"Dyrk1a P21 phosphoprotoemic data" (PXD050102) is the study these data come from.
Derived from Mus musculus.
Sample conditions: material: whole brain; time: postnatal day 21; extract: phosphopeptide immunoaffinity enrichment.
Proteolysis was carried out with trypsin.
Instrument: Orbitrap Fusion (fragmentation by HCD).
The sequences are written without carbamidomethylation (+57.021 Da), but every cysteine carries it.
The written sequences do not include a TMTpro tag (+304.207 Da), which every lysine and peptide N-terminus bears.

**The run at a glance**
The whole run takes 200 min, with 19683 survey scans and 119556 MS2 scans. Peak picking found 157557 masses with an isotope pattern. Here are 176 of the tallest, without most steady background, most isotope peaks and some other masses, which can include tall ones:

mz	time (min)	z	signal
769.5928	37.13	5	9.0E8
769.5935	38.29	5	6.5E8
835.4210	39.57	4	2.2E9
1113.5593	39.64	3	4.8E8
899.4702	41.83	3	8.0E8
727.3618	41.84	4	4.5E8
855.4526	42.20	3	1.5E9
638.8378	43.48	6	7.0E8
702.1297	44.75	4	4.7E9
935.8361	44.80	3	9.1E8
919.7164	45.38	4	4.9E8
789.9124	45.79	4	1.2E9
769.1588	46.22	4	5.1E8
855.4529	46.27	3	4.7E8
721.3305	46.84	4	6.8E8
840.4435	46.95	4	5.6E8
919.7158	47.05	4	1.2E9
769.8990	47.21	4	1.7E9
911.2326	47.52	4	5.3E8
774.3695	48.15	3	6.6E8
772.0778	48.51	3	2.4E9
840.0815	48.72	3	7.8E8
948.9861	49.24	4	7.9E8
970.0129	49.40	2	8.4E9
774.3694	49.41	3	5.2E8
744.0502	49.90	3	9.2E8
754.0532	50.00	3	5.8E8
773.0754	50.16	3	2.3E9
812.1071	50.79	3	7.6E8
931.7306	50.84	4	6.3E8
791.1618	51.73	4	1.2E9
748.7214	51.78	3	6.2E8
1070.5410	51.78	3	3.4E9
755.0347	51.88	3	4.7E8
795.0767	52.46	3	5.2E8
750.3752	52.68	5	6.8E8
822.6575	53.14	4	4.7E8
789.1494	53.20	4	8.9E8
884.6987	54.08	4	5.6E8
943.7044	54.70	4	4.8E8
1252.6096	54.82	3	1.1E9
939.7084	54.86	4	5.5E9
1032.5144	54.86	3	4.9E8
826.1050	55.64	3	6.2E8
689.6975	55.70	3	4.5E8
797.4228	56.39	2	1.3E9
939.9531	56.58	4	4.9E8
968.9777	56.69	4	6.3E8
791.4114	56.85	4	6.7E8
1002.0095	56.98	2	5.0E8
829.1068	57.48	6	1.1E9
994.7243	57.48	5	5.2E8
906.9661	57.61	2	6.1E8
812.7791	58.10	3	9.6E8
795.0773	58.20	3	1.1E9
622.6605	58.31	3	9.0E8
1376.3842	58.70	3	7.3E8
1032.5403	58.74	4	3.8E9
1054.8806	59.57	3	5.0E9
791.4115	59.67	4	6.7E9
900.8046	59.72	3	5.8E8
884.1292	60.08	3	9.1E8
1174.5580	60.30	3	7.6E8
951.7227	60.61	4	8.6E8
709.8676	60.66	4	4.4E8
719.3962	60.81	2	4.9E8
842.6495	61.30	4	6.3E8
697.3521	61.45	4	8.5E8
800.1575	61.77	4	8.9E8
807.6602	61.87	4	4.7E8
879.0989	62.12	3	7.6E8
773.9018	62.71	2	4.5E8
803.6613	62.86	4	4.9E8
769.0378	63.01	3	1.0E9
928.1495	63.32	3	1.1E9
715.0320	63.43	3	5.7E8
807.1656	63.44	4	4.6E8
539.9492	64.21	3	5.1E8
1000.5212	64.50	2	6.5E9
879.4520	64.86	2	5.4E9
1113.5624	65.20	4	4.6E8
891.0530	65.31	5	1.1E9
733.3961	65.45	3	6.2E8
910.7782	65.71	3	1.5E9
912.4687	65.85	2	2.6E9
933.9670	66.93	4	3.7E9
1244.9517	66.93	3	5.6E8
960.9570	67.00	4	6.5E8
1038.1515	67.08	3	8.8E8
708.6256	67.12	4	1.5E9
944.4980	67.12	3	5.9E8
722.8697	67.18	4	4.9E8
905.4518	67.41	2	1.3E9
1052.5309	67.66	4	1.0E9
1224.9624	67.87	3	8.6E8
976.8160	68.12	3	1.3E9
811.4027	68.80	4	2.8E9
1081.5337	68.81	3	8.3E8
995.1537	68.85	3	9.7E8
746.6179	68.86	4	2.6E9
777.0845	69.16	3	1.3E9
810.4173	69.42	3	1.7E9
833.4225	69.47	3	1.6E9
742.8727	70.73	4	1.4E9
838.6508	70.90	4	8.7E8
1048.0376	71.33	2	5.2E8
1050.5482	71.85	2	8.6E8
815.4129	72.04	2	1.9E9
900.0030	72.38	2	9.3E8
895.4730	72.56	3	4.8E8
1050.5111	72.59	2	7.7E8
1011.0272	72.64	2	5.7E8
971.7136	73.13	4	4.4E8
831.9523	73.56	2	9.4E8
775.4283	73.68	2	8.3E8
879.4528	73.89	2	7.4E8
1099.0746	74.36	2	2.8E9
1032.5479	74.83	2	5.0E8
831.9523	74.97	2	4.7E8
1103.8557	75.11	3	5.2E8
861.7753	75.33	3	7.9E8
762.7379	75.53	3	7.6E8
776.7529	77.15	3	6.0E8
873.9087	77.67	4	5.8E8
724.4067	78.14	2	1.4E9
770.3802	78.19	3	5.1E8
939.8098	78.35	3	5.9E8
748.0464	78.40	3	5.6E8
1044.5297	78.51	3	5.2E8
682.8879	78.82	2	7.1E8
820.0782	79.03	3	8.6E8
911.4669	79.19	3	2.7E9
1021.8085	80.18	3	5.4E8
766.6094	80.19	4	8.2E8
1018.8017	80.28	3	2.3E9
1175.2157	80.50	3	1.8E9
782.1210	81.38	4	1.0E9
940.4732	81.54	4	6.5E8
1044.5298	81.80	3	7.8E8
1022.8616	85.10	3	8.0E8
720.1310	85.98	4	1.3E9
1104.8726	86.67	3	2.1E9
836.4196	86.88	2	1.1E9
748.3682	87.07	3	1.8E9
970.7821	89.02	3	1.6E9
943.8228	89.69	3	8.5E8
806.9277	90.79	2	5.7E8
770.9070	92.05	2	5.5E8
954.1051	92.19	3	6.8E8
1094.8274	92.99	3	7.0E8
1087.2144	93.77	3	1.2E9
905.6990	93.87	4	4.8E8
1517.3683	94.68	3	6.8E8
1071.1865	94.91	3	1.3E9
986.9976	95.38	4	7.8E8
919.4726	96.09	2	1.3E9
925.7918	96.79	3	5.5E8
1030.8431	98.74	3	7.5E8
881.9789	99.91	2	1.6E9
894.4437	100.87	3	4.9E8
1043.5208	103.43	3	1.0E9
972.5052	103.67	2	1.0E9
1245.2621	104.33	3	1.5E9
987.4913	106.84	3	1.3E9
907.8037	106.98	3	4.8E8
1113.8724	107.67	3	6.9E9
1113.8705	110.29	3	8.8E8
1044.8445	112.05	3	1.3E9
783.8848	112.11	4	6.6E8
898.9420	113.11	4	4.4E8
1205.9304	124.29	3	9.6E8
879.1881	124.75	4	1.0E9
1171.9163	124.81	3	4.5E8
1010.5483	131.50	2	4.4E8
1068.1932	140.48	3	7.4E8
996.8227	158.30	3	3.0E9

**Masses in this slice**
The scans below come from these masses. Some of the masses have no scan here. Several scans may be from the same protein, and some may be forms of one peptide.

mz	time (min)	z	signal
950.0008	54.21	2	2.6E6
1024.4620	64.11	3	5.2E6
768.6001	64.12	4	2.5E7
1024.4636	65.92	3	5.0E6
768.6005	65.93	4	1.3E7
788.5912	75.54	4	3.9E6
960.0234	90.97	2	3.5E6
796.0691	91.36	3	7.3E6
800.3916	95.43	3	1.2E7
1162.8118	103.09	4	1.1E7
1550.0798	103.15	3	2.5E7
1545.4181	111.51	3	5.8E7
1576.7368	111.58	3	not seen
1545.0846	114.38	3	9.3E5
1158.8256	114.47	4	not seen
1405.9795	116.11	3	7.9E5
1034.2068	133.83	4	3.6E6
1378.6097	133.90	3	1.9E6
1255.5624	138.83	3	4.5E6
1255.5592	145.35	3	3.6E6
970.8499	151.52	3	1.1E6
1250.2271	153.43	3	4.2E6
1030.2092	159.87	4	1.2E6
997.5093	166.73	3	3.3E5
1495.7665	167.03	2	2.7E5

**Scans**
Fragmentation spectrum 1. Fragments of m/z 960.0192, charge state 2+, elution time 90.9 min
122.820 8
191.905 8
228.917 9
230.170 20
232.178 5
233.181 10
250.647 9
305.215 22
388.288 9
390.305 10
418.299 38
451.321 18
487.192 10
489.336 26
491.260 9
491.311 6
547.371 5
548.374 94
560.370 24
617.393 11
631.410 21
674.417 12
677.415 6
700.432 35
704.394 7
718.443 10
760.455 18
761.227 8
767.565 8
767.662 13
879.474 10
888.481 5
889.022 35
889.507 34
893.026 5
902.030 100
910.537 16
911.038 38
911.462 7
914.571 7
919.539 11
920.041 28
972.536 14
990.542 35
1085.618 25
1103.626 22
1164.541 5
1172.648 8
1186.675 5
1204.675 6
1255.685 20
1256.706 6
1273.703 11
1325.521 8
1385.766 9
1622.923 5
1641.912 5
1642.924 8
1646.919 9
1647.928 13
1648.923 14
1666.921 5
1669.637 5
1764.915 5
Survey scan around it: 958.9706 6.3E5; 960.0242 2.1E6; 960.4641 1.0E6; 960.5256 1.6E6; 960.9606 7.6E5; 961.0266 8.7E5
Interpreted peaks: 451.321 y1 +K, 548.374 y2 +P, 418.299 b1 +L, 489.336 b2 +A, 560.370 b3 +A, 631.410 b4 +A, 760.455 b5 +E, 990.542 b7 +ET, 1103.626 b8 +I, 1204.675 b9 +T, 617.393 y3-H3PO4, 718.443 y4-H3PO4, 972.536 b7-H2O, 1085.618 b8-H2O, 1186.675 b9-H2O, 1273.703 b10-H3PO4, 390.305 a1, 911.038 p-H3PO4^2+, 305.215 tag ion
What it could be:
  LAAAEETITS[Phospho]PK: confident
Source protein: Protein PAXX (Paxx, Q8K0Y7)

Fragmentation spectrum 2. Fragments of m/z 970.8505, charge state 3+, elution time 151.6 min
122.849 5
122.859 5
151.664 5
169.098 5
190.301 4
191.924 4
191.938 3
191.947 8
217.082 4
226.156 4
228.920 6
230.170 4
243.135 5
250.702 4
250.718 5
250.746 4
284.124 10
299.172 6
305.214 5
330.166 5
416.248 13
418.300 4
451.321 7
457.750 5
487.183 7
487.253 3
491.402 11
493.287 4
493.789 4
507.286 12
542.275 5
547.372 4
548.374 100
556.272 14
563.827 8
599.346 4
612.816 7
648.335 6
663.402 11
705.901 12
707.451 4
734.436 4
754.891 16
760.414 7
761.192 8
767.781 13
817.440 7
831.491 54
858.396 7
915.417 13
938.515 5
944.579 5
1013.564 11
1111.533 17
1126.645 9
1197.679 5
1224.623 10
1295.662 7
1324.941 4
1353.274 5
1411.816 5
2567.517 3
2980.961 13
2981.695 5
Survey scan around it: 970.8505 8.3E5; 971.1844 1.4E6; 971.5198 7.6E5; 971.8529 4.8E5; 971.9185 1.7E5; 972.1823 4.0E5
Interpreted peaks: 451.321 y1 +K, 548.374 y2 +P, 663.402 y3 +D, 734.436 y4 +A, 831.491 y5 +P, 416.248 y5^2+, 944.579 y6 +L, 418.300 b1 +L, 858.396 b5, 915.417 b6 +G, 1111.533 b8 +PV, 1224.623 b9 +L, 1295.662 b10 +A, 760.414 b5-H3PO4, 817.440 b6-H3PO4, 1013.564 b8-H3PO4, 1126.645 b9-H3PO4, 1197.679 b10-H3PO4, 169.098 int. PA, 217.082 int. SE, 243.135 int. EL, 284.124 int. EGP, 299.172 int. LAN, 330.166 int. SEL, 305.214 tag ion
What it could be:
  LSS[Phospho]GEGPVLANVSELELPADPK: possible
  LS[Phospho]SGEGPVLANVSELELPADPK: possible
Source protein: Fibroblast growth factor receptor 3 (Fgfr3, Q61851)

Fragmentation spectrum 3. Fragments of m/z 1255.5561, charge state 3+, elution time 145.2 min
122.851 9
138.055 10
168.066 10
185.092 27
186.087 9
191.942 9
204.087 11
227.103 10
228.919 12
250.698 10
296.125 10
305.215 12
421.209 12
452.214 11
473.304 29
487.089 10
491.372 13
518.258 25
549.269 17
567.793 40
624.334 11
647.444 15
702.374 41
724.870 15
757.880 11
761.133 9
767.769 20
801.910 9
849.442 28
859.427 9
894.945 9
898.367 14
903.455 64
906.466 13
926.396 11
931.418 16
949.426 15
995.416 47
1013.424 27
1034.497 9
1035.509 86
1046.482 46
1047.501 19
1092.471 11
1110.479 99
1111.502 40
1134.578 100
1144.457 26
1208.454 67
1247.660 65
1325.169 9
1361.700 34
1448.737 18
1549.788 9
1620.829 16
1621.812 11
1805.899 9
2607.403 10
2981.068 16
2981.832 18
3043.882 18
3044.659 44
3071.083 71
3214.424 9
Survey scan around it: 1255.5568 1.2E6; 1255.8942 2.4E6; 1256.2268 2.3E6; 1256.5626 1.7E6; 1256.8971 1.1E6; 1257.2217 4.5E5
Interpreted peaks: 1208.454 y10, 473.304 b2 +PA, 702.374 b5 +GGD, 849.442 b6 +F, 906.466 b7 +G, 1035.509 b8 +E, 1134.578 b9 +V, 1247.660 b10 +L, 1361.700 b11 +N, 1448.737 b12 +S, 1549.788 b13 +T, 1620.829 b14 +A, 1805.899 b16 +NA, 185.092 y2-H3PO4, 1013.424 y9-H3PO4, 1110.479 y10-H3PO4, 1144.457 y10-CH4SO, 186.087 int. AN, 227.103 int. EP, 421.209 int. EPPP, 452.214 int. PPEQ, 549.269 int. PPPEQ, 305.215 tag ion
What it could be:
  PAGGDFGEVLNSTANATSTMTTEPPPEQM[Oxidation]TES[Phospho]P: likely
  PAGGDFGEVLNSTANATSTMTTEPPPEQM[Oxidation]T[Phospho]ESP: unlikely
Source protein: Tumor protein D52 (Tpd52, Q62393)

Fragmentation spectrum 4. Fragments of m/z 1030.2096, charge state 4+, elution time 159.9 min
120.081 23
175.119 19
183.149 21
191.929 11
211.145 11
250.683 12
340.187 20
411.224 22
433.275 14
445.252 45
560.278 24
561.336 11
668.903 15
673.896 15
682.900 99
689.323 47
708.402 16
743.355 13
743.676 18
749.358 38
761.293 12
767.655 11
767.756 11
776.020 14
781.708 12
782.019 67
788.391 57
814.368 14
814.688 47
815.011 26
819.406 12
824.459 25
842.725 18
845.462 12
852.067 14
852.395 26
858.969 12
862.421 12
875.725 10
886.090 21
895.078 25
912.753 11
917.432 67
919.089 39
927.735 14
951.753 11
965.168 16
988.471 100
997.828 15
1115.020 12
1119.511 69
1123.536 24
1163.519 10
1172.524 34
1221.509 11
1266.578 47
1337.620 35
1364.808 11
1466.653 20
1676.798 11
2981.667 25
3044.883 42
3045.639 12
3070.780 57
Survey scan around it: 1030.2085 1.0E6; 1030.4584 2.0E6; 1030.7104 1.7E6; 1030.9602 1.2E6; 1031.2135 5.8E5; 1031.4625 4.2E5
Interpreted peaks: 175.119 y1 +R, 445.252 y4 +QAA, 560.278 y5 +D, 689.323 y6 +E, 788.391 y7 +V, 917.432 y8 +E, 988.471 y9 +A, 1119.511 y10 +M, 1266.578 y11 +F, 1337.620 y12 +A, 1466.653 y13 +E, 1676.798 y15 +PL, 433.275 b1 +Q, 561.336 b2 +Q, 708.402 b3 +F, 845.462 b4 +H, 1364.808 b6 +SK, 682.900 b6^2+, 824.459 b9^2+ +PAD, 1221.509 b15^2+, 814.688 b15^3+, 927.735 b18^3+ +PLE, 673.896 b6-H2O^2+, 858.969 b10-H3PO4^2+, 1115.020 b14-H3PO4^2+, 1172.524 b15-H3PO4^2+, 183.149 int. PL-CO, 211.145 int. PL, 340.187 int. PLE, 411.224 int. PLEA, 120.081 imm F
What it could be:
  QQFHSKPADS[Phospho]DS[Phospho]DDDPLEAFMAEVEDQAAR: probable
Source protein: ATP-dependent RNA helicase DDX42 (Ddx42, Q810A7)

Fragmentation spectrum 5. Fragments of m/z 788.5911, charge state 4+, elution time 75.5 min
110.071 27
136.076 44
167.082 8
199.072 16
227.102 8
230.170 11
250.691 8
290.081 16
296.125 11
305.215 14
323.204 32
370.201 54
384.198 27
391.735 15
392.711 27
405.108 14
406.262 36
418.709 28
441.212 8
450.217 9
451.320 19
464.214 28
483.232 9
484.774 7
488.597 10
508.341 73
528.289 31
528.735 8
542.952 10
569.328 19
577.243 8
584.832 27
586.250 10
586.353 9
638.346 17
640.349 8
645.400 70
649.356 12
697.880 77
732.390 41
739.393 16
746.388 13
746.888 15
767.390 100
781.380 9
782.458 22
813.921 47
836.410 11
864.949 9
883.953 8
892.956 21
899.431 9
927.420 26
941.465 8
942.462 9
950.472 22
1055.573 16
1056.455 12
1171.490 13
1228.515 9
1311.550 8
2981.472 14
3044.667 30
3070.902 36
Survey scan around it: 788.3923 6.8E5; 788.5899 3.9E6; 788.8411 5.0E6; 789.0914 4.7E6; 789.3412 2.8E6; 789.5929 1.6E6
Interpreted peaks: 451.320 y1 +K, 508.341 y2 +G, 645.400 y3 +H, 323.204 y3^2+, 782.458 y4 +H, 391.735 y4^2+, 484.774 y5^2+ +W, 1055.573 y6 +S, 528.289 y6^2+, 584.832 y7^2+ +I, 649.356 y8^2+ +E, 697.880 y9^2+ +P, 781.380 y10^2+ +S[Phospho], 406.262 b1 +T, 569.328 b2 +Y, 640.349 y8-H2O^2+, 732.390 y10-H3PO4^2+, 813.921 y11-H3PO4^2+, 892.956 y13-H3PO4^2+, 950.472 y14-H3PO4^2+, 638.346 b3-H3PO4, 767.390 b4-H3PO4, 927.420 b5-H3PO4, 1056.455 b6-H3PO4, 1171.490 b7-H3PO4, 1228.515 b8-H3PO4, 227.102 int. PE, 290.081 int. EC, 405.108 int. CED, 110.071 imm H, 136.076 imm Y, 305.215 tag ion
What it could be:
  TYS[Phospho]ECEDGTYS[Phospho]PEISWHHGK: confident
Source protein: Phosphatidylserine synthase 1 (Ptdss1, Q99LH2)

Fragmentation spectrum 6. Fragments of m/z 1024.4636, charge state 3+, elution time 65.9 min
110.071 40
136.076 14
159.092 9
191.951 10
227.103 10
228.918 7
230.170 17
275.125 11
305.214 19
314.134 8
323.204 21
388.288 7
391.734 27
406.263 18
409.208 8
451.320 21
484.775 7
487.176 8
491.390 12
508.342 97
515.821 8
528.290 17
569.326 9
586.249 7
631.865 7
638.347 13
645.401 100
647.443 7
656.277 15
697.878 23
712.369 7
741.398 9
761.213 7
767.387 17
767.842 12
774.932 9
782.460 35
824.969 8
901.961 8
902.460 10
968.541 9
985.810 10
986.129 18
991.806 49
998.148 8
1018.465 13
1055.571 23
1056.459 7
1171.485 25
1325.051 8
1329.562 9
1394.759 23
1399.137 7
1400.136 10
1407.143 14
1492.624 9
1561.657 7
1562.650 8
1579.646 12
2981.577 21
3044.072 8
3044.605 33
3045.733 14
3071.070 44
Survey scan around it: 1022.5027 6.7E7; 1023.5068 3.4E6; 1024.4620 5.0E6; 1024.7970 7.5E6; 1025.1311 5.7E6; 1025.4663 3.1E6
Against scan 5, this peptide measures about 79.97 Da lighter. The peaks in common include that scan's y3, y3^2+, y4, y4^2+, y5^2+, y6, y6^2+ and y9^2+. Moved by the same mass, divided by the ion's charge: scan 5's y10^2+ to 741.398.
Interpreted peaks: 451.320 y1 +K, 508.342 y2 +G, 645.401 y3 +H, 323.204 y3^2+, 782.460 y4 +H, 391.734 y4^2+, 968.541 y5 +W, 484.775 y5^2+, 1055.571 y6 +S, 528.290 y6^2+, 1394.759 y9 +PEI, 697.878 y9^2+, 741.398 y10^2+ +S, 901.961 y13^2+ +GTY, 406.263 b1 +T, 569.326 b2 +Y, 1325.051 y19-NH3^2+, 638.347 b3-H3PO4, 767.387 b4-H3PO4, 1056.459 b6-H3PO4, 1171.485 b7-H3PO4, 1329.562 b9-H3PO4, 1492.624 b10-H3PO4, 1579.646 b11-H3PO4, 991.806 p-H3PO4^3+, 1018.465 p-H2O^3+, 227.103 int. PE, 275.125 int. HH, 314.134 int. SPE, 110.071 imm H, 136.076 imm Y, 159.092 imm W, 305.214 tag ion, 902.460 y13^2+ 13C
What it could be:
  TYS[Phospho]ECEDGTYSPEISWHHGK: confident
Source protein: Phosphatidylserine synthase 1 (Ptdss1, Q99LH2)

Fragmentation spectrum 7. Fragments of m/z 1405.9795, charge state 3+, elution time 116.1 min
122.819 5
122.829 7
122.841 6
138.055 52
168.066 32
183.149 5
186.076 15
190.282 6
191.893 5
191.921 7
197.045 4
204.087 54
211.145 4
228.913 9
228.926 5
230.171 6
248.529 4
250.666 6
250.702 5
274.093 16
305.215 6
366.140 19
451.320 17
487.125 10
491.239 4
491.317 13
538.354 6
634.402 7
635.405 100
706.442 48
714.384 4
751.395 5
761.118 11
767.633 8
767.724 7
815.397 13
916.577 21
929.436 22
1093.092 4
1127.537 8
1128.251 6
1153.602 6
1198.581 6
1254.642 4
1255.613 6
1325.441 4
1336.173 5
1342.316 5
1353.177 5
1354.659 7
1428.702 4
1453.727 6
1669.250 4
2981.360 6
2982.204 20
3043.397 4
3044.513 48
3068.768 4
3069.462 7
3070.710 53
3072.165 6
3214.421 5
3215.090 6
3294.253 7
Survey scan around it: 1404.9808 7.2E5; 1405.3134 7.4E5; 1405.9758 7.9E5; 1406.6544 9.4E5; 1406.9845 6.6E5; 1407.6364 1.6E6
Interpreted peaks: 451.320 y1 +K, 538.354 y2 +S, 635.405 y3 +P, 706.442 y4 +A, 916.577 y6 +PI, 815.397 b4, 929.436 b5 +N, 1127.537 b7 +PT, 1198.581 b8 +A, 1255.613 b9 +G, 1354.659 b10 +V, 1453.727 b11 +V, 751.395 b4-CH4SO, 305.215 tag ion
What it could be:
  YM[Oxidation]AENPTAGVVQEEEEDNLEYDS[Phospho]DGNPIAPSK: possible
  YM[Oxidation]AENPTAGVVQEEEEDNLEY[Phospho]DSDGNPIAPSK: unlikely
Source protein: ATP-dependent RNA helicase DDX42 (Ddx42, Q810A7)

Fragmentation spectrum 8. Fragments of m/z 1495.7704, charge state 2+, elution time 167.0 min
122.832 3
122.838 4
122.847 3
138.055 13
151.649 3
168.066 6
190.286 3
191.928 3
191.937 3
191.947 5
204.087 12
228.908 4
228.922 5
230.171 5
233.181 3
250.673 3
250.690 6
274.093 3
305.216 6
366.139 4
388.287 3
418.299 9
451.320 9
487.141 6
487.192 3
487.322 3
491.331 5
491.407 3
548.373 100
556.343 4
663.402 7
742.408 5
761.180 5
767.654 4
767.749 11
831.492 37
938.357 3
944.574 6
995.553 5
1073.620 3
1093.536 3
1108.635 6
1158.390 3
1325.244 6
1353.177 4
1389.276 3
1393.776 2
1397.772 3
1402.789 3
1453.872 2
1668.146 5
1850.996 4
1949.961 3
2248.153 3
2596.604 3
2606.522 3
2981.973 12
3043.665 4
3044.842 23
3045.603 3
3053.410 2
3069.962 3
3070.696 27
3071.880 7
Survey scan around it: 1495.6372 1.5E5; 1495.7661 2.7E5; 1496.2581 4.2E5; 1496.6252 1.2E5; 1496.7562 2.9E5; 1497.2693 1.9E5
Interpreted peaks: 451.320 y1 +K, 548.373 y2 +P, 663.402 y3 +D, 831.492 y5 +PA, 944.574 y6 +L, 1073.620 y7 +E, 1402.789 y10 +SEL, 418.299 b1 +L, 938.357 b5, 487.322 b2-H3PO4, 1093.536 b8-H3PO4, 305.216 tag ion
What it could be:
  LS[Phospho]S[Phospho]GEGPVLANVSELELPADPK: probable
Source protein: Fibroblast growth factor receptor 3 (Fgfr3, Q61851)

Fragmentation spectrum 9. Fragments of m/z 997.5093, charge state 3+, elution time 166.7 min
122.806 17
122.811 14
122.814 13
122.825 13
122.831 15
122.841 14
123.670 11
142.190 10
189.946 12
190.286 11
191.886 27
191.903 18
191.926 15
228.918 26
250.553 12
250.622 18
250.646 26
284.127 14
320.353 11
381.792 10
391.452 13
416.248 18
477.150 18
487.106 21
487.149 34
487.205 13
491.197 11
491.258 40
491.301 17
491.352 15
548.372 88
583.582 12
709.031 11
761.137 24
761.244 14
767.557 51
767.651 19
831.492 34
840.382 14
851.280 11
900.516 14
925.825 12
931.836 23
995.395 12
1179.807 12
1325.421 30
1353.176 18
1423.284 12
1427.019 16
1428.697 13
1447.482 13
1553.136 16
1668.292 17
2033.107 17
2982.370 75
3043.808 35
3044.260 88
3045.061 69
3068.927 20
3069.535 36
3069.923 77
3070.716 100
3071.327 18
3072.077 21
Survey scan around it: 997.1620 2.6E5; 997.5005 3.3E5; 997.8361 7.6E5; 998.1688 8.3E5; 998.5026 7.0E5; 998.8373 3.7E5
Interpreted peaks: 548.372 y2 +PK, 831.492 y5 +PAD, 416.248 y5^2+, 900.516 y14^2+, 995.395 b6, 840.382 b5-H3PO4
What it could be:
  LS[Phospho]S[Phospho]GEGPVLANVSELELPADPK: possible
Source protein: Fibroblast growth factor receptor 3 (Fgfr3, Q61851), if the peptide is right

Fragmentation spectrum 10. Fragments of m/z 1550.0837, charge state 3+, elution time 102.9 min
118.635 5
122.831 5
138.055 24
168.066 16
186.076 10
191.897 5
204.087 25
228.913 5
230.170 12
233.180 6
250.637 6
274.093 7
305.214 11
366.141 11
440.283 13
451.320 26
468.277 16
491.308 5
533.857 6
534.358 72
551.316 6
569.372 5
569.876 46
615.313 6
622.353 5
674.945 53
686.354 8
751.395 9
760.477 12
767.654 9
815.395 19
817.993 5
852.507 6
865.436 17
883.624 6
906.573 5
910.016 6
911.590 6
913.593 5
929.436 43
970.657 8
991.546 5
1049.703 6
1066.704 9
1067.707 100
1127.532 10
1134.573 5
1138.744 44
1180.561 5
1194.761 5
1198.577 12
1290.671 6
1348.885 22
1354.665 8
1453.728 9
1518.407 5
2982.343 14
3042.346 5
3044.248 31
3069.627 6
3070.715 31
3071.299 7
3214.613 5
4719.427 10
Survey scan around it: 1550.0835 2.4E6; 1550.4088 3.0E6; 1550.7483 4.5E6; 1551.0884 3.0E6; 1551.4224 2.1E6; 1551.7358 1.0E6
Interpreted peaks: 451.320 y1 +K, 883.624 y2 +K, 970.657 y3 +S, 1067.707 y4 +P, 534.358 y4^2+, 1138.744 y5 +A, 569.876 y5^2+, 1348.885 y7 +PI, 674.945 y7^2+, 760.477 y9^2+ +GN, 817.993 y10^2+ +D, 468.277 b1 +Y, 615.313 b2 +M[Oxidation], 686.354 b3 +A, 815.395 b4 +E, 929.436 b5 +N, 1127.532 b7 +PT, 1198.577 b8 +A, 1354.665 b10 +GV, 1453.728 b11 +V, 1049.703 y4-H2O, 852.507 y11-H3PO4^2+, 910.016 y12-H3PO4^2+, 991.546 y13-H3PO4^2+, 551.316 b2-CH4SO, 622.353 b3-CH4SO, 751.395 b4-CH4SO, 865.436 b5-CH4SO, 1134.573 b8-CH4SO, 1180.561 b8-H2O, 1290.671 b10-CH4SO, 440.283 a1, 305.214 tag ion
What it could be:
  YM[Oxidation]AENPTAGVVQEEEEDNLEYDS[Phospho]DGNPIAPSKK: confident
Source protein: ATP-dependent RNA helicase DDX42 (Ddx42, Q810A7)

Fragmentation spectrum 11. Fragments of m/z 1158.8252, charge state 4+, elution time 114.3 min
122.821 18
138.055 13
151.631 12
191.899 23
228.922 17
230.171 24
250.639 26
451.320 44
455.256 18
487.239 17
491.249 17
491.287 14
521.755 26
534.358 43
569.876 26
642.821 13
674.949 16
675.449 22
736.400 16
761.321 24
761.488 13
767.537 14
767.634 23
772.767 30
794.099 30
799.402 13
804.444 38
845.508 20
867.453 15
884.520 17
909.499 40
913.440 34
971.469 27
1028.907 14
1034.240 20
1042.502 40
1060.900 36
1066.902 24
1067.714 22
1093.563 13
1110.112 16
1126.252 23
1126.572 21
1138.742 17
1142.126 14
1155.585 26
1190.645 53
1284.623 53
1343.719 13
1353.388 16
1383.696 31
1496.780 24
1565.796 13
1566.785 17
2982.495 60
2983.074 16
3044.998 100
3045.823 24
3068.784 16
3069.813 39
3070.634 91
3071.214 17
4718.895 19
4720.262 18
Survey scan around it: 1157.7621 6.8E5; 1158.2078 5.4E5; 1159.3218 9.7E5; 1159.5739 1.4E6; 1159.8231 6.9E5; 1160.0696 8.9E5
Interpreted peaks: 451.320 y1 +K, 1067.714 y4 +PSK, 534.358 y4^2+, 1138.742 y5 +A, 569.876 y5^2+, 674.949 y7^2+ +PI, 799.402 b4, 913.440 b5 +N, 1565.796 b12, 675.449 y7^2+ 13C
What it could be:
  YMAENPTAGVVQEEEEDNLEYDS[Phospho]DGNPIAPSKK: unlikely
  YMAENPTAGVVQEEEEDNLEY[Phospho]DSDGNPIAPSKK: unlikely
  YMAENPT[Phospho]AGVVQEEEEDNLEYDSDGNPIAPSKK: unlikely
Source protein: ATP-dependent RNA helicase DDX42 (Ddx42, Q810A7), if the peptide is right

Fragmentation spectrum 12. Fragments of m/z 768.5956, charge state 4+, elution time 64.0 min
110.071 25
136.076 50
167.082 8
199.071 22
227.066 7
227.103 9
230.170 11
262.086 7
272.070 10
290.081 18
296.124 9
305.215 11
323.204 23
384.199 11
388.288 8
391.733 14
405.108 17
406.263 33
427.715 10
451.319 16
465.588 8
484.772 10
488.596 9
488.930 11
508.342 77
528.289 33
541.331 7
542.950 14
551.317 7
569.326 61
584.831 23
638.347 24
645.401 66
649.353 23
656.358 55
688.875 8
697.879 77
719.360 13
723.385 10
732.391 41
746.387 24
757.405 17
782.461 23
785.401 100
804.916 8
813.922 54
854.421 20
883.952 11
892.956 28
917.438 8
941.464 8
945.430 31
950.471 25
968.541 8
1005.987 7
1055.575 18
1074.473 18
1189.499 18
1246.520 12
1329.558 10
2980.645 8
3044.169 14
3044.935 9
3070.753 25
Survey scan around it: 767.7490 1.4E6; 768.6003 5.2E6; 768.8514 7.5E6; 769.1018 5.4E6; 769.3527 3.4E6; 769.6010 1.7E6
Same neutral mass as scan 6, at another charge, but 2 min earlier. A modification may sit on another residue here, which would move the fragments between the two sites. The peaks in common include that scan's y3^2+, y4, y4^2+, y5, y5^2+, y6, y6^2+ and y9^2+.
Interpreted peaks: 451.319 y1 +K, 508.342 y2 +G, 645.401 y3 +H, 323.204 y3^2+, 782.461 y4 +H, 391.733 y4^2+, 968.541 y5 +W, 484.772 y5^2+, 1055.575 y6 +S, 528.289 y6^2+, 584.831 y7^2+ +I, 649.353 y8^2+ +E, 697.879 y9^2+ +P, 465.588 y9^3+, 406.263 b1 +T, 569.326 b2 +Y, 656.358 b3 +S, 785.401 b4 +E, 945.430 b5 +C, 1074.473 b6 +E, 1189.499 b7 +D, 1246.520 b8 +G, 688.875 y9-H2O^2+, 732.391 y10-H3PO4^2+, 813.922 y11-H3PO4^2+, 892.956 y13-H3PO4^2+, 950.471 y14-H3PO4^2+, 551.317 b2-H2O, 638.347 b3-H2O, 1329.558 b9-H2O, 541.331 a2, 757.405 a4, 917.438 a5, 227.103 int. PE, 262.086 int. EC-CO, 272.070 int. EC-H2O, 290.081 int. EC, 405.108 int. CED, 110.071 imm H, 136.076 imm Y, 305.215 tag ion
What it could be:
  TYSECEDGTYS[Phospho]PEISWHHGK: confident
Source protein: Phosphatidylserine synthase 1 (Ptdss1, Q99LH2)

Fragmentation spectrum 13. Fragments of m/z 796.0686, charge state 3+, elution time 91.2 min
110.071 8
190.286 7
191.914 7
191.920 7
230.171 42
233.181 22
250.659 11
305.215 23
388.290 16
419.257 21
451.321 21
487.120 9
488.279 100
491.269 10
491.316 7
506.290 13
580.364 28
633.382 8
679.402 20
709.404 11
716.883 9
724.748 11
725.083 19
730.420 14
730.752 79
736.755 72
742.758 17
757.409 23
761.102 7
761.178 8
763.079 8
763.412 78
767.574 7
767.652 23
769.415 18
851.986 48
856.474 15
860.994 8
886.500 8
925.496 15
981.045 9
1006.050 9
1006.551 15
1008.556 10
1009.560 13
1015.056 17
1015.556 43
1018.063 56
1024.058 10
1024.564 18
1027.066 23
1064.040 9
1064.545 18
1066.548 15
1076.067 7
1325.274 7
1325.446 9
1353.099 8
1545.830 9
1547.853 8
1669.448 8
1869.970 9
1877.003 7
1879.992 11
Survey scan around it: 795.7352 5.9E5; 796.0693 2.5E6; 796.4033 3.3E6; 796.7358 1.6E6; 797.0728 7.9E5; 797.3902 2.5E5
Interpreted peaks: 451.321 y1 +K, 580.364 y2 +E, 709.404 y3 +E, 856.474 y4 +F, 419.257 b1 +N, 925.496 y5-H3PO4, 679.402 y6-H3PO4^2+, 851.986 y9-H3PO4^2+, 1869.970 y10-H3PO4, 488.279 b2-H3PO4, 633.382 b6-H3PO4^2+, 716.883 b7-H3PO4^2+, 763.412 p-H3PO4^3+, 305.215 tag ion
What it could be:
  NS[Phospho]PTFKS[Phospho]FEEK: probable
  NSPT[Phospho]FKS[Phospho]FEEK: unlikely
Source protein: Tumor protein D52 (Tpd52, Q62393)

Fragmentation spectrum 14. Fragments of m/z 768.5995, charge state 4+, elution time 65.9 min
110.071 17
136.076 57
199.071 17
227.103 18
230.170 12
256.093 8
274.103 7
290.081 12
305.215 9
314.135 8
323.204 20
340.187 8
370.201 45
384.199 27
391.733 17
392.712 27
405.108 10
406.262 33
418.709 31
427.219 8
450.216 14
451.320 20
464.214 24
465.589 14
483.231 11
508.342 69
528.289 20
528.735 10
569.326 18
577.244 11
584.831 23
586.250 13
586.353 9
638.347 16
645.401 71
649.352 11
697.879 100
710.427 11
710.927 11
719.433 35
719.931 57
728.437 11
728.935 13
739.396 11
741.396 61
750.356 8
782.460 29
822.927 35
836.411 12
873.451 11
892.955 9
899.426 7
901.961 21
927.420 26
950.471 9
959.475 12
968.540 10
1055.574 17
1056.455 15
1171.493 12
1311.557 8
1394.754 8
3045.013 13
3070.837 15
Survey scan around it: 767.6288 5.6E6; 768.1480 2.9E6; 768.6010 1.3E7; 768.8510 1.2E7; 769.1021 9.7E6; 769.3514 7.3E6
Same neutral mass as scan 6, in a different charge state and at about the same time. Shared peaks include that scan's y4^2+, y5, y6, y6^2+, y9, y9^2+, y10^2+ and y13^2+.
Interpreted peaks: 451.320 y1 +K, 508.342 y2 +G, 645.401 y3 +H, 323.204 y3^2+, 782.460 y4 +H, 391.733 y4^2+, 968.540 y5 +W, 1055.574 y6 +S, 528.289 y6^2+, 584.831 y7^2+ +I, 649.352 y8^2+ +E, 1394.754 y9 +P, 697.879 y9^2+, 465.589 y9^3+, 741.396 y10^2+ +S, 822.927 y11^2+ +Y, 873.451 y12^2+ +T, 901.961 y13^2+ +G, 959.475 y14^2+ +D, 406.262 b1 +T, 569.326 b2 +Y, 892.955 y13-H2O^2+, 950.471 y14-H2O^2+, 638.347 b3-H3PO4, 927.420 b5-H3PO4, 1056.455 b6-H3PO4, 1171.493 b7-H3PO4, 227.103 int. PE, 256.093 int. DGT-H2O, 274.103 int. DGT, 290.081 int. EC, 314.135 int. SPE, 340.187 int. PEI, 405.108 int. CED, 427.219 int. SPEI, 750.356 int. PEISWH, 110.071 imm H, 136.076 imm Y, 305.215 tag ion
What it could be:
  TYS[Phospho]ECEDGTYSPEISWHHGK: confident
Source protein: Phosphatidylserine synthase 1 (Ptdss1, Q99LH2)

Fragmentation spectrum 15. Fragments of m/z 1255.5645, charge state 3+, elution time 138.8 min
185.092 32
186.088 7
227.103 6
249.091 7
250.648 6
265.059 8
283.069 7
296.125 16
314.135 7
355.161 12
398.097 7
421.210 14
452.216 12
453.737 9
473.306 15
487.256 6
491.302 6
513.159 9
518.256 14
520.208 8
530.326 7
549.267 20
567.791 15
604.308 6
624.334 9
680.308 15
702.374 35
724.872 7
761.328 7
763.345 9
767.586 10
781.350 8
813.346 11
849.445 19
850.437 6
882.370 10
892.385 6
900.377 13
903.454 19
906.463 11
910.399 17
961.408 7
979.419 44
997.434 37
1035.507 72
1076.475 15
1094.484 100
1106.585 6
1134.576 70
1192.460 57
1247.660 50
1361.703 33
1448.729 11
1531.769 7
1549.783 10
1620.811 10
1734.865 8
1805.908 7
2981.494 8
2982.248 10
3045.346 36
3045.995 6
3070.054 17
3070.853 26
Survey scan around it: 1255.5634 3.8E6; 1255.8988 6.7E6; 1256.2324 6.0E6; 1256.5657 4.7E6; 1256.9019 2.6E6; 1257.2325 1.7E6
Interpreted peaks: 283.069 y2 +S[Phospho]P, 513.159 y4 +TE, 1192.460 y10, 473.306 b2 +PA, 530.326 b3 +G, 702.374 b5 +GD, 849.445 b6 +F, 906.463 b7 +G, 1035.507 b8 +E, 1134.576 b9 +V, 1247.660 b10 +L, 1361.703 b11 +N, 1448.729 b12 +S, 1549.783 b13 +T, 1620.811 b14 +A, 1734.865 b15 +N, 1805.908 b16 +A, 185.092 y2-H3PO4, 265.059 y2-H2O, 314.135 y3-H3PO4, 900.377 y8-H3PO4, 997.434 y9-H3PO4, 1094.484 y10-H3PO4, 1531.769 b13-H2O, 1106.585 a9, 186.088 int. AN, 227.103 int. EP, 249.091 int. TM[Oxidation], 355.161 int. PEQ, 398.097 int. TES[Phospho], 421.210 int. EPPP, 452.216 int. PPEQ, 549.267 int. PPPEQ, 680.308 int. PPPEQM
What it could be:
  PAGGDFGEVLNSTANATSTM[Oxidation]TTEPPPEQMTES[Phospho]P: confident
Source protein: Tumor protein D52 (Tpd52, Q62393)

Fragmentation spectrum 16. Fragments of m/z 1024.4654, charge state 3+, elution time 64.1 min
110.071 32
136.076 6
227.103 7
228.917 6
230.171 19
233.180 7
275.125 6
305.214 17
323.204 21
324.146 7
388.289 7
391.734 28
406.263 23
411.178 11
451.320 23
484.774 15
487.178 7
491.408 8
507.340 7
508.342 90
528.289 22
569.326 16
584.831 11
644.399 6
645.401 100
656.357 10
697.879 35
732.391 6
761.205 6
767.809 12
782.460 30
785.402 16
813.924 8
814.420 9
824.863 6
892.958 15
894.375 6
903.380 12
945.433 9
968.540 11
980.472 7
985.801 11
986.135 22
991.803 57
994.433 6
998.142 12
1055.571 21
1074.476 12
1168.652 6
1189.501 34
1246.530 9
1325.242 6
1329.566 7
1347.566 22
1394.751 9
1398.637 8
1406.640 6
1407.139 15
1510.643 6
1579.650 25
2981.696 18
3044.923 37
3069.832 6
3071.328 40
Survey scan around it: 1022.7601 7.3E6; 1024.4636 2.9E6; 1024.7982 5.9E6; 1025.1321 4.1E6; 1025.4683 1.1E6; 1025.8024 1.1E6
The same precursor as scan 6, but 2 min earlier. A modification may sit on another residue here, which would move the fragments between the two sites. Recurring here: that scan's y4, y4^2+, y5, y5^2+, y6, y6^2+, y9 and y9^2+.
Interpreted peaks: 451.320 y1 +K, 508.342 y2 +G, 645.401 y3 +H, 323.204 y3^2+, 782.460 y4 +H, 391.734 y4^2+, 968.540 y5 +W, 484.774 y5^2+, 1055.571 y6 +S, 528.289 y6^2+, 1168.652 y7 +I, 584.831 y7^2+, 1394.751 y9 +PE, 697.879 y9^2+, 406.263 b1 +T, 569.326 b2 +Y, 656.357 b3 +S, 785.402 b4 +E, 945.433 b5 +C, 1074.476 b6 +E, 1189.501 b7 +D, 1246.530 b8 +G, 1347.566 b9 +T, 1510.643 b10 +Y, 732.391 y10-H3PO4^2+, 813.924 y11-H3PO4^2+, 892.958 y13-H3PO4^2+, 1329.566 b9-H2O, 1579.650 b11-H3PO4, 991.803 p-H3PO4^3+, 227.103 int. PE, 275.125 int. HH, 324.146 int. WH, 411.178 int. SWH, 110.071 imm H, 136.076 imm Y, 305.214 tag ion, 814.420 y11-H3PO4^2+ 13C
What it could be:
  TYSECEDGTYS[Phospho]PEISWHHGK: confident
Source protein: Phosphatidylserine synthase 1 (Ptdss1, Q99LH2)

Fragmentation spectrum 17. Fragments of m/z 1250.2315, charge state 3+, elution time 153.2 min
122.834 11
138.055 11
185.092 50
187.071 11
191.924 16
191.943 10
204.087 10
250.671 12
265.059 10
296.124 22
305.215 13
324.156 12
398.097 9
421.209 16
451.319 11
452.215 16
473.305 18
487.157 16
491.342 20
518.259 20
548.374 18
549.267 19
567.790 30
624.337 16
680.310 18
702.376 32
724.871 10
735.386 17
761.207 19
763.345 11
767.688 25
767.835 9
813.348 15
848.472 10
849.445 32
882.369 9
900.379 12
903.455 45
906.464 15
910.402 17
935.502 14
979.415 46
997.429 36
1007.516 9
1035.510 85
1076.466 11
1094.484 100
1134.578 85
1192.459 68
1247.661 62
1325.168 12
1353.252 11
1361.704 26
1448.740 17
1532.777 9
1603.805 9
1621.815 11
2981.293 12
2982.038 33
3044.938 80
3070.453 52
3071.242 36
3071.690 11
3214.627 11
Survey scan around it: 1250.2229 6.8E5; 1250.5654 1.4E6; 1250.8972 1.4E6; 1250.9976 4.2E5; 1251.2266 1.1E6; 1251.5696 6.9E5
Against scan 15, the neutral mass is about 16.00 Da lighter. The peaks in common include that scan's b6, b7, b8, b9, b10, b11, b12 and y10.
Interpreted peaks: 1192.459 y10, 473.305 b2 +PA, 702.376 b5 +GGD, 849.445 b6 +F, 906.464 b7 +G, 1035.510 b8 +E, 1134.578 b9 +V, 1247.661 b10 +L, 1361.704 b11 +N, 1448.740 b12 +S, 185.092 y2-H3PO4, 265.059 y2-H2O, 900.379 y8-H3PO4, 997.429 y9-H3PO4, 1094.484 y10-H3PO4, 1603.805 b14-NH3, 1007.516 a8, 187.071 int. GE, 324.156 int. EPP, 398.097 int. TES[Phospho], 421.209 int. EPPP, 452.215 int. PPEQ, 549.267 int. PPPEQ, 680.310 int. PPPEQM, 305.215 tag ion
What it could be:
  PAGGDFGEVLNSTANATSTMTTEPPPEQMTES[Phospho]P: probable
Source protein: Tumor protein D52 (Tpd52, Q62393)

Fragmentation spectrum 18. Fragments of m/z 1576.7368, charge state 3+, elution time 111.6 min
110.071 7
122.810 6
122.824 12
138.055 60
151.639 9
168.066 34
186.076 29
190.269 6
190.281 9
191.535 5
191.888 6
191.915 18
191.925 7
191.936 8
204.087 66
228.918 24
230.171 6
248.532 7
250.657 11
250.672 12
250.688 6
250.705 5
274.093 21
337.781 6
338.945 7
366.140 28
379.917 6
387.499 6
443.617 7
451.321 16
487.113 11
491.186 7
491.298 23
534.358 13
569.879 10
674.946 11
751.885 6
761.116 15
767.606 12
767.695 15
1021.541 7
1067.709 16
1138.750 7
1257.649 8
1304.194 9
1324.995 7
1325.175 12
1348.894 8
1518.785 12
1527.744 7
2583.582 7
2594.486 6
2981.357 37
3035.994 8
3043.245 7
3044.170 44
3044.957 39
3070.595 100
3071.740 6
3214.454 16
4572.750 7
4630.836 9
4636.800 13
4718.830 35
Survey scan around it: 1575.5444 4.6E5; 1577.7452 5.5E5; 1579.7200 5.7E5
Interpreted peaks: 451.321 y1 +K, 1067.709 y4 +PSK, 534.358 y4^2+, 1138.750 y5 +A, 569.879 y5^2+, 1348.894 y7 +PI, 674.946 y7^2+
What it could be:
  YM[Oxidation]AENPT[Phospho]AGVVQEEEEDNLEYDS[Phospho]DGNPIAPSKK: unlikely
  YM[Oxidation]AENPT[Phospho]AGVVQEEEEDNLEY[Phospho]DSDGNPIAPSKK: unlikely
  YM[Oxidation]AENPTAGVVQEEEEDNLEY[Phospho]DS[Phospho]DGNPIAPSKK: unlikely
  Y[Phospho]M[Oxidation]AENPT[Phospho]AGVVQEEEEDNLEYDSDGNPIAPSKK: unlikely
Source protein: ATP-dependent RNA helicase DDX42 (Ddx42, Q810A7), if the peptide is right

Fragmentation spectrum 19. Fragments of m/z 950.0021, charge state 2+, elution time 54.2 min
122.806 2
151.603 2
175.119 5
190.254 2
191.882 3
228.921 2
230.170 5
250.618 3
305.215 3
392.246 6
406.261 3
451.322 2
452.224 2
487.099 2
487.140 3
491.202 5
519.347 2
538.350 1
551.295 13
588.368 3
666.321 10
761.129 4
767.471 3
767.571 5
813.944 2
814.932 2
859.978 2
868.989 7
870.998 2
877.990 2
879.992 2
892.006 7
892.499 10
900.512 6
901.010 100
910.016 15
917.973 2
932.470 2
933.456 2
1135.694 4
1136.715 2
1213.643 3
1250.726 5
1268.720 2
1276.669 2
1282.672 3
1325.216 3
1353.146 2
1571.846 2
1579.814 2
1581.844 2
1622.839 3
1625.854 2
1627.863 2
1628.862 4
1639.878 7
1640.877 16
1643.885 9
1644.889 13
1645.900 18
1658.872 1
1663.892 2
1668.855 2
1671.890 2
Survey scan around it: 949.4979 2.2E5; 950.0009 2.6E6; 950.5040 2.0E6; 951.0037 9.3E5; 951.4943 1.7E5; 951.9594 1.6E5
Interpreted peaks: 175.119 y1 +R, 452.224 y3 +NY, 551.295 y4 +V, 666.321 y5 +D, 1213.643 y7 +KD, 406.261 b1 +T, 519.347 b2 +L, 1282.672 y8-H3PO4, 588.368 b3-H3PO4, 1135.694 b5-H3PO4, 1250.726 b6-H3PO4, 813.944 b9-H3PO4^2+, 901.010 p-H3PO4^2+, 305.215 tag ion
What it could be:
  TLS[Phospho]KDDVNYR: confident
Source protein: Phosphatidylserine synthase 1 (Ptdss1, Q99LH2)

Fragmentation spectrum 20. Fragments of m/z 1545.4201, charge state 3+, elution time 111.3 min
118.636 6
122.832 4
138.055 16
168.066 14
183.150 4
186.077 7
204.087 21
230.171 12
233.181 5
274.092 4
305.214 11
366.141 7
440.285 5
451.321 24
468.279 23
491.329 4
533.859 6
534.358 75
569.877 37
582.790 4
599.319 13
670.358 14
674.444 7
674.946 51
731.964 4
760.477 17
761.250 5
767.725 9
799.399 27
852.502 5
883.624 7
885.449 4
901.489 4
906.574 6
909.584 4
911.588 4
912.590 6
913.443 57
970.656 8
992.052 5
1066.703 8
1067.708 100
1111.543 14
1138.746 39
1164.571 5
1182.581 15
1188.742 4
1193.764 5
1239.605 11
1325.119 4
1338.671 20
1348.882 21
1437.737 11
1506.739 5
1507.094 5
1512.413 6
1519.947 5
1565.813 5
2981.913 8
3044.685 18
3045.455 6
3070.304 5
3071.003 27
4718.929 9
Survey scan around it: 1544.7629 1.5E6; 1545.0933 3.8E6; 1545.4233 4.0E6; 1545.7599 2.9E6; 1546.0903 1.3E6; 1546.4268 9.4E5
Interpreted peaks: 451.321 y1 +K, 883.624 y2 +K, 970.656 y3 +S, 1067.708 y4 +P, 534.358 y4^2+, 1138.746 y5 +A, 569.877 y5^2+, 1348.882 y7 +PI, 674.946 y7^2+, 731.964 y8^2+ +N, 1519.947 y9 +G, 760.477 y9^2+, 901.489 y11^2+ +S[Phospho]D, 468.279 b1 +Y, 599.319 b2 +M, 670.358 b3 +A, 799.399 b4 +E, 913.443 b5 +N, 1111.543 b7 +PT, 1182.581 b8 +A, 1239.605 b9 +G, 1338.671 b10 +V, 1437.737 b11 +V, 852.502 y11-H3PO4^2+, 1164.571 b8-H2O, 440.285 a1, 885.449 a5, 305.214 tag ion
What it could be:
  YMAENPTAGVVQEEEEDNLEYDS[Phospho]DGNPIAPSKK with an M+2 precursor: probable
  YMAENPTAGVVQEEEEDN[Deamidated]LEYDS[Phospho]DGNPIAPSKK with an M+1 precursor: unlikely
Source protein: ATP-dependent RNA helicase DDX42 (Ddx42, Q810A7)

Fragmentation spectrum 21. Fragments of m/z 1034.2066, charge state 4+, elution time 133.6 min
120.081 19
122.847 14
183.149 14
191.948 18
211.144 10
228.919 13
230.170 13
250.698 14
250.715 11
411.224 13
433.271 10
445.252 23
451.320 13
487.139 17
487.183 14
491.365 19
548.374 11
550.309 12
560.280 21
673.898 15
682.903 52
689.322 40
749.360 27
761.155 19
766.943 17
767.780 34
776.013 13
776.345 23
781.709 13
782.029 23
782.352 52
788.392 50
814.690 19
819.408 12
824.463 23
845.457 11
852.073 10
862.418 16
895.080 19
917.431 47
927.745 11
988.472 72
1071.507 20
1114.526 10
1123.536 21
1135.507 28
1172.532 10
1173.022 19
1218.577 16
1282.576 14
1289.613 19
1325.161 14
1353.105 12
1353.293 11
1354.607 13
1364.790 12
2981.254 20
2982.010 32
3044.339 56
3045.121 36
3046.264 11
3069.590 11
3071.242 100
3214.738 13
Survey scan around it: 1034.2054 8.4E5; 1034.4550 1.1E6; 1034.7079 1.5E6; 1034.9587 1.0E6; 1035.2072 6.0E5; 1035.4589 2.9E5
Compared with scan 4, the neutral mass is about 15.99 Da heavier. The peaks in common include that scan's b15^3+, b18^3+, y4, y5, y6, y7, y8 and y9. Shifted by that mass: that scan's y10 to 1135.507, y11 to 1282.576.
Interpreted peaks: 445.252 y4, 560.280 y5 +D, 689.322 y6 +E, 788.392 y7 +V, 917.431 y8 +E, 988.472 y9 +A, 1135.507 y10 +M[Oxidation], 1282.576 y11 +F, 433.271 b1 +Q, 845.457 b4 +QFH, 1364.790 b6 +SK, 682.903 b6^2+, 766.943 b8^2+ +PA, 824.463 b9^2+ +D, 776.345 b14^3+, 814.690 b15^3+ +D, 927.745 b18^3+ +PLE, 1071.507 y10-CH4SO, 1218.577 y11-CH4SO, 1289.613 y12-CH4SO, 673.898 b6-H2O^2+, 1172.532 b15-H3PO4^2+, 2981.254 b20-H2O, 411.224 int. PLEA, 120.081 imm F
What it could be:
  QQFHSKPADS[Phospho]DS[Phospho]DDDPLEAFM[Oxidation]AEVEDQAAR: confident
Source protein: ATP-dependent RNA helicase DDX42 (Ddx42, Q810A7)

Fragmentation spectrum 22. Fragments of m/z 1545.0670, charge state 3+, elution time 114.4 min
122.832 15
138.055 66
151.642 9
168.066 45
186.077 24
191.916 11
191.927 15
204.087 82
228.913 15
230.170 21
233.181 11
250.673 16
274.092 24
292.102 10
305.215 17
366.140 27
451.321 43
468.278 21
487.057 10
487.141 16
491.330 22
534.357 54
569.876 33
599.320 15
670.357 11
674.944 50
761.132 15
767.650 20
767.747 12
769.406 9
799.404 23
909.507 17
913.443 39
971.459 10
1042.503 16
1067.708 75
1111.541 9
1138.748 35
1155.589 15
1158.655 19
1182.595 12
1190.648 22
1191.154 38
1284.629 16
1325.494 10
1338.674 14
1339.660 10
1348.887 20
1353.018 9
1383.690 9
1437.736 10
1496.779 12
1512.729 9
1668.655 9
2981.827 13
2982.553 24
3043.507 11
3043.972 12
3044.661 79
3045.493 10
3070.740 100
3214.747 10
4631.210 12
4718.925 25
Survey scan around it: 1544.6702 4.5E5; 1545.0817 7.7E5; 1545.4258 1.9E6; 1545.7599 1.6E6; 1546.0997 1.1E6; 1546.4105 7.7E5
Interpreted peaks: 451.321 y1 +K, 1067.708 y4 +PSK, 534.357 y4^2+, 1138.748 y5 +A, 569.876 y5^2+, 1348.887 y7 +PI, 674.944 y7^2+, 468.278 b1 +Y, 599.320 b2 +M, 670.357 b3 +A, 799.404 b4 +E, 913.443 b5 +N, 1111.541 b7 +PT, 1338.674 b10 +AGV, 1437.736 b11 +V, 305.215 tag ion
What it could be:
  YMAENPTAGVVQEEEEDNLEYDS[Phospho]DGNPIAPSKK with an M+1 precursor: possible
  YMAENPTAGVVQEEEEDNLEY[Phospho]DSDGN[Deamidated]PIAPSKK: unlikely
  YMAENPTAGVVQEEEEDNLEY[Phospho]DSDGNPIAPSKK with an M+1 precursor: unlikely
  YMAENPTAGVVQEEEEDN[Deamidated]LEY[Phospho]DSDGNPIAPSKK: unlikely
Source protein: ATP-dependent RNA helicase DDX42 (Ddx42, Q810A7)

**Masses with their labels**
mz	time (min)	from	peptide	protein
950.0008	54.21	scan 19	TLS[Phospho]KDDVNYR	Ptdss1
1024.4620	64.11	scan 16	TYSECEDGTYS[Phospho]PEISWHHGK	Ptdss1
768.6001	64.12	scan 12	TYSECEDGTYS[Phospho]PEISWHHGK	Ptdss1
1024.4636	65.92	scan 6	TYS[Phospho]ECEDGTYSPEISWHHGK	Ptdss1
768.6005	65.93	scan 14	TYS[Phospho]ECEDGTYSPEISWHHGK	Ptdss1
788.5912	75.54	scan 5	TYS[Phospho]ECEDGTYS[Phospho]PEISWHHGK	Ptdss1
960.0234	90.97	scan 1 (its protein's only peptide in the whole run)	LAAAEETITS[Phospho]PK	Paxx (rests on one peptide)
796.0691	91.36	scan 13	NS[Phospho]PTFKS[Phospho]FEEK (site uncertain)	Tpd52
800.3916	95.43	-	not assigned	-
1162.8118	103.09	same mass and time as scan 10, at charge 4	YM[Oxidation]AENPTAGVVQEEEEDNLEYDS[Phospho]DGNPIAPSKK	Ddx42
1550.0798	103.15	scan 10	YM[Oxidation]AENPTAGVVQEEEEDNLEYDS[Phospho]DGNPIAPSKK	Ddx42
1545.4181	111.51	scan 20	YMAENPTAGVVQEEEEDNLEYDS[Phospho]DGNPIAPSKK with an M+2 precursor	Ddx42
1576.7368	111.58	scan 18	YM[Oxidation]AENPT[Phospho]AGVVQEEEEDNLEYDS[Phospho]DGNPIAPSKK (only a guess)	Ddx42, if the peptide is right
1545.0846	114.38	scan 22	YMAENPTAGVVQEEEEDNLEYDS[Phospho]DGNPIAPSKK with an M+1 precursor (modification uncertain)	Ddx42
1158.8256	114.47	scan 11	YMAENPTAGVVQEEEEDNLEYDS[Phospho]DGNPIAPSKK (only a guess)	Ddx42, if the peptide is right
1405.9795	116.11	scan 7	YM[Oxidation]AENPTAGVVQEEEEDNLEYDS[Phospho]DGNPIAPSK (site uncertain)	Ddx42
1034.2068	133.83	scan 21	QQFHSKPADS[Phospho]DS[Phospho]DDDPLEAFM[Oxidation]AEVEDQAAR	Ddx42
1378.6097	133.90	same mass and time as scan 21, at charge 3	QQFHSKPADS[Phospho]DS[Phospho]DDDPLEAFM[Oxidation]AEVEDQAAR	Ddx42
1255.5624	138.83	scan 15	PAGGDFGEVLNSTANATSTM[Oxidation]TTEPPPEQMTES[Phospho]P	Tpd52
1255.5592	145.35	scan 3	PAGGDFGEVLNSTANATSTMTTEPPPEQM[Oxidation]TES[Phospho]P (site uncertain)	Tpd52
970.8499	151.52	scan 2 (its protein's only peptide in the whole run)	LSS[Phospho]GEGPVLANVSELELPADPK (site uncertain)	Fgfr3 (rests on one peptide)
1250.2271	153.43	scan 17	PAGGDFGEVLNSTANATSTMTTEPPPEQMTES[Phospho]P	Tpd52
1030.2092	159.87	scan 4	QQFHSKPADS[Phospho]DS[Phospho]DDDPLEAFMAEVEDQAAR	Ddx42
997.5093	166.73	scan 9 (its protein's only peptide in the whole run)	LS[Phospho]S[Phospho]GEGPVLANVSELELPADPK (uncertain)	Fgfr3, if the peptide is right (rests on one peptide)
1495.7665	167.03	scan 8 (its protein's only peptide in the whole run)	LS[Phospho]S[Phospho]GEGPVLANVSELELPADPK	Fgfr3 (rests on one peptide)

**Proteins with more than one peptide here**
- Scans 3, 13, 15 and 17: 2 peptides of Tumor protein D52 (Tpd52, Q62393). These scans cover residues 169-179 and 192-224 of its 224 residues.
- Scans 4, 7, 10, 20, 21 and 22: 3 peptides of ATP-dependent RNA helicase DDX42 (Ddx42, Q810A7). These scans cover residues 100-129 and 163-195 of its 929 residues. Scans 11 and 18 may belong here too.
- Scans 5, 6, 12, 14, 16 and 19: 2 peptides of Phosphatidylserine synthase 1 (Ptdss1, Q99LH2). These scans cover residues 9-18 and 415-434 of its 473 residues.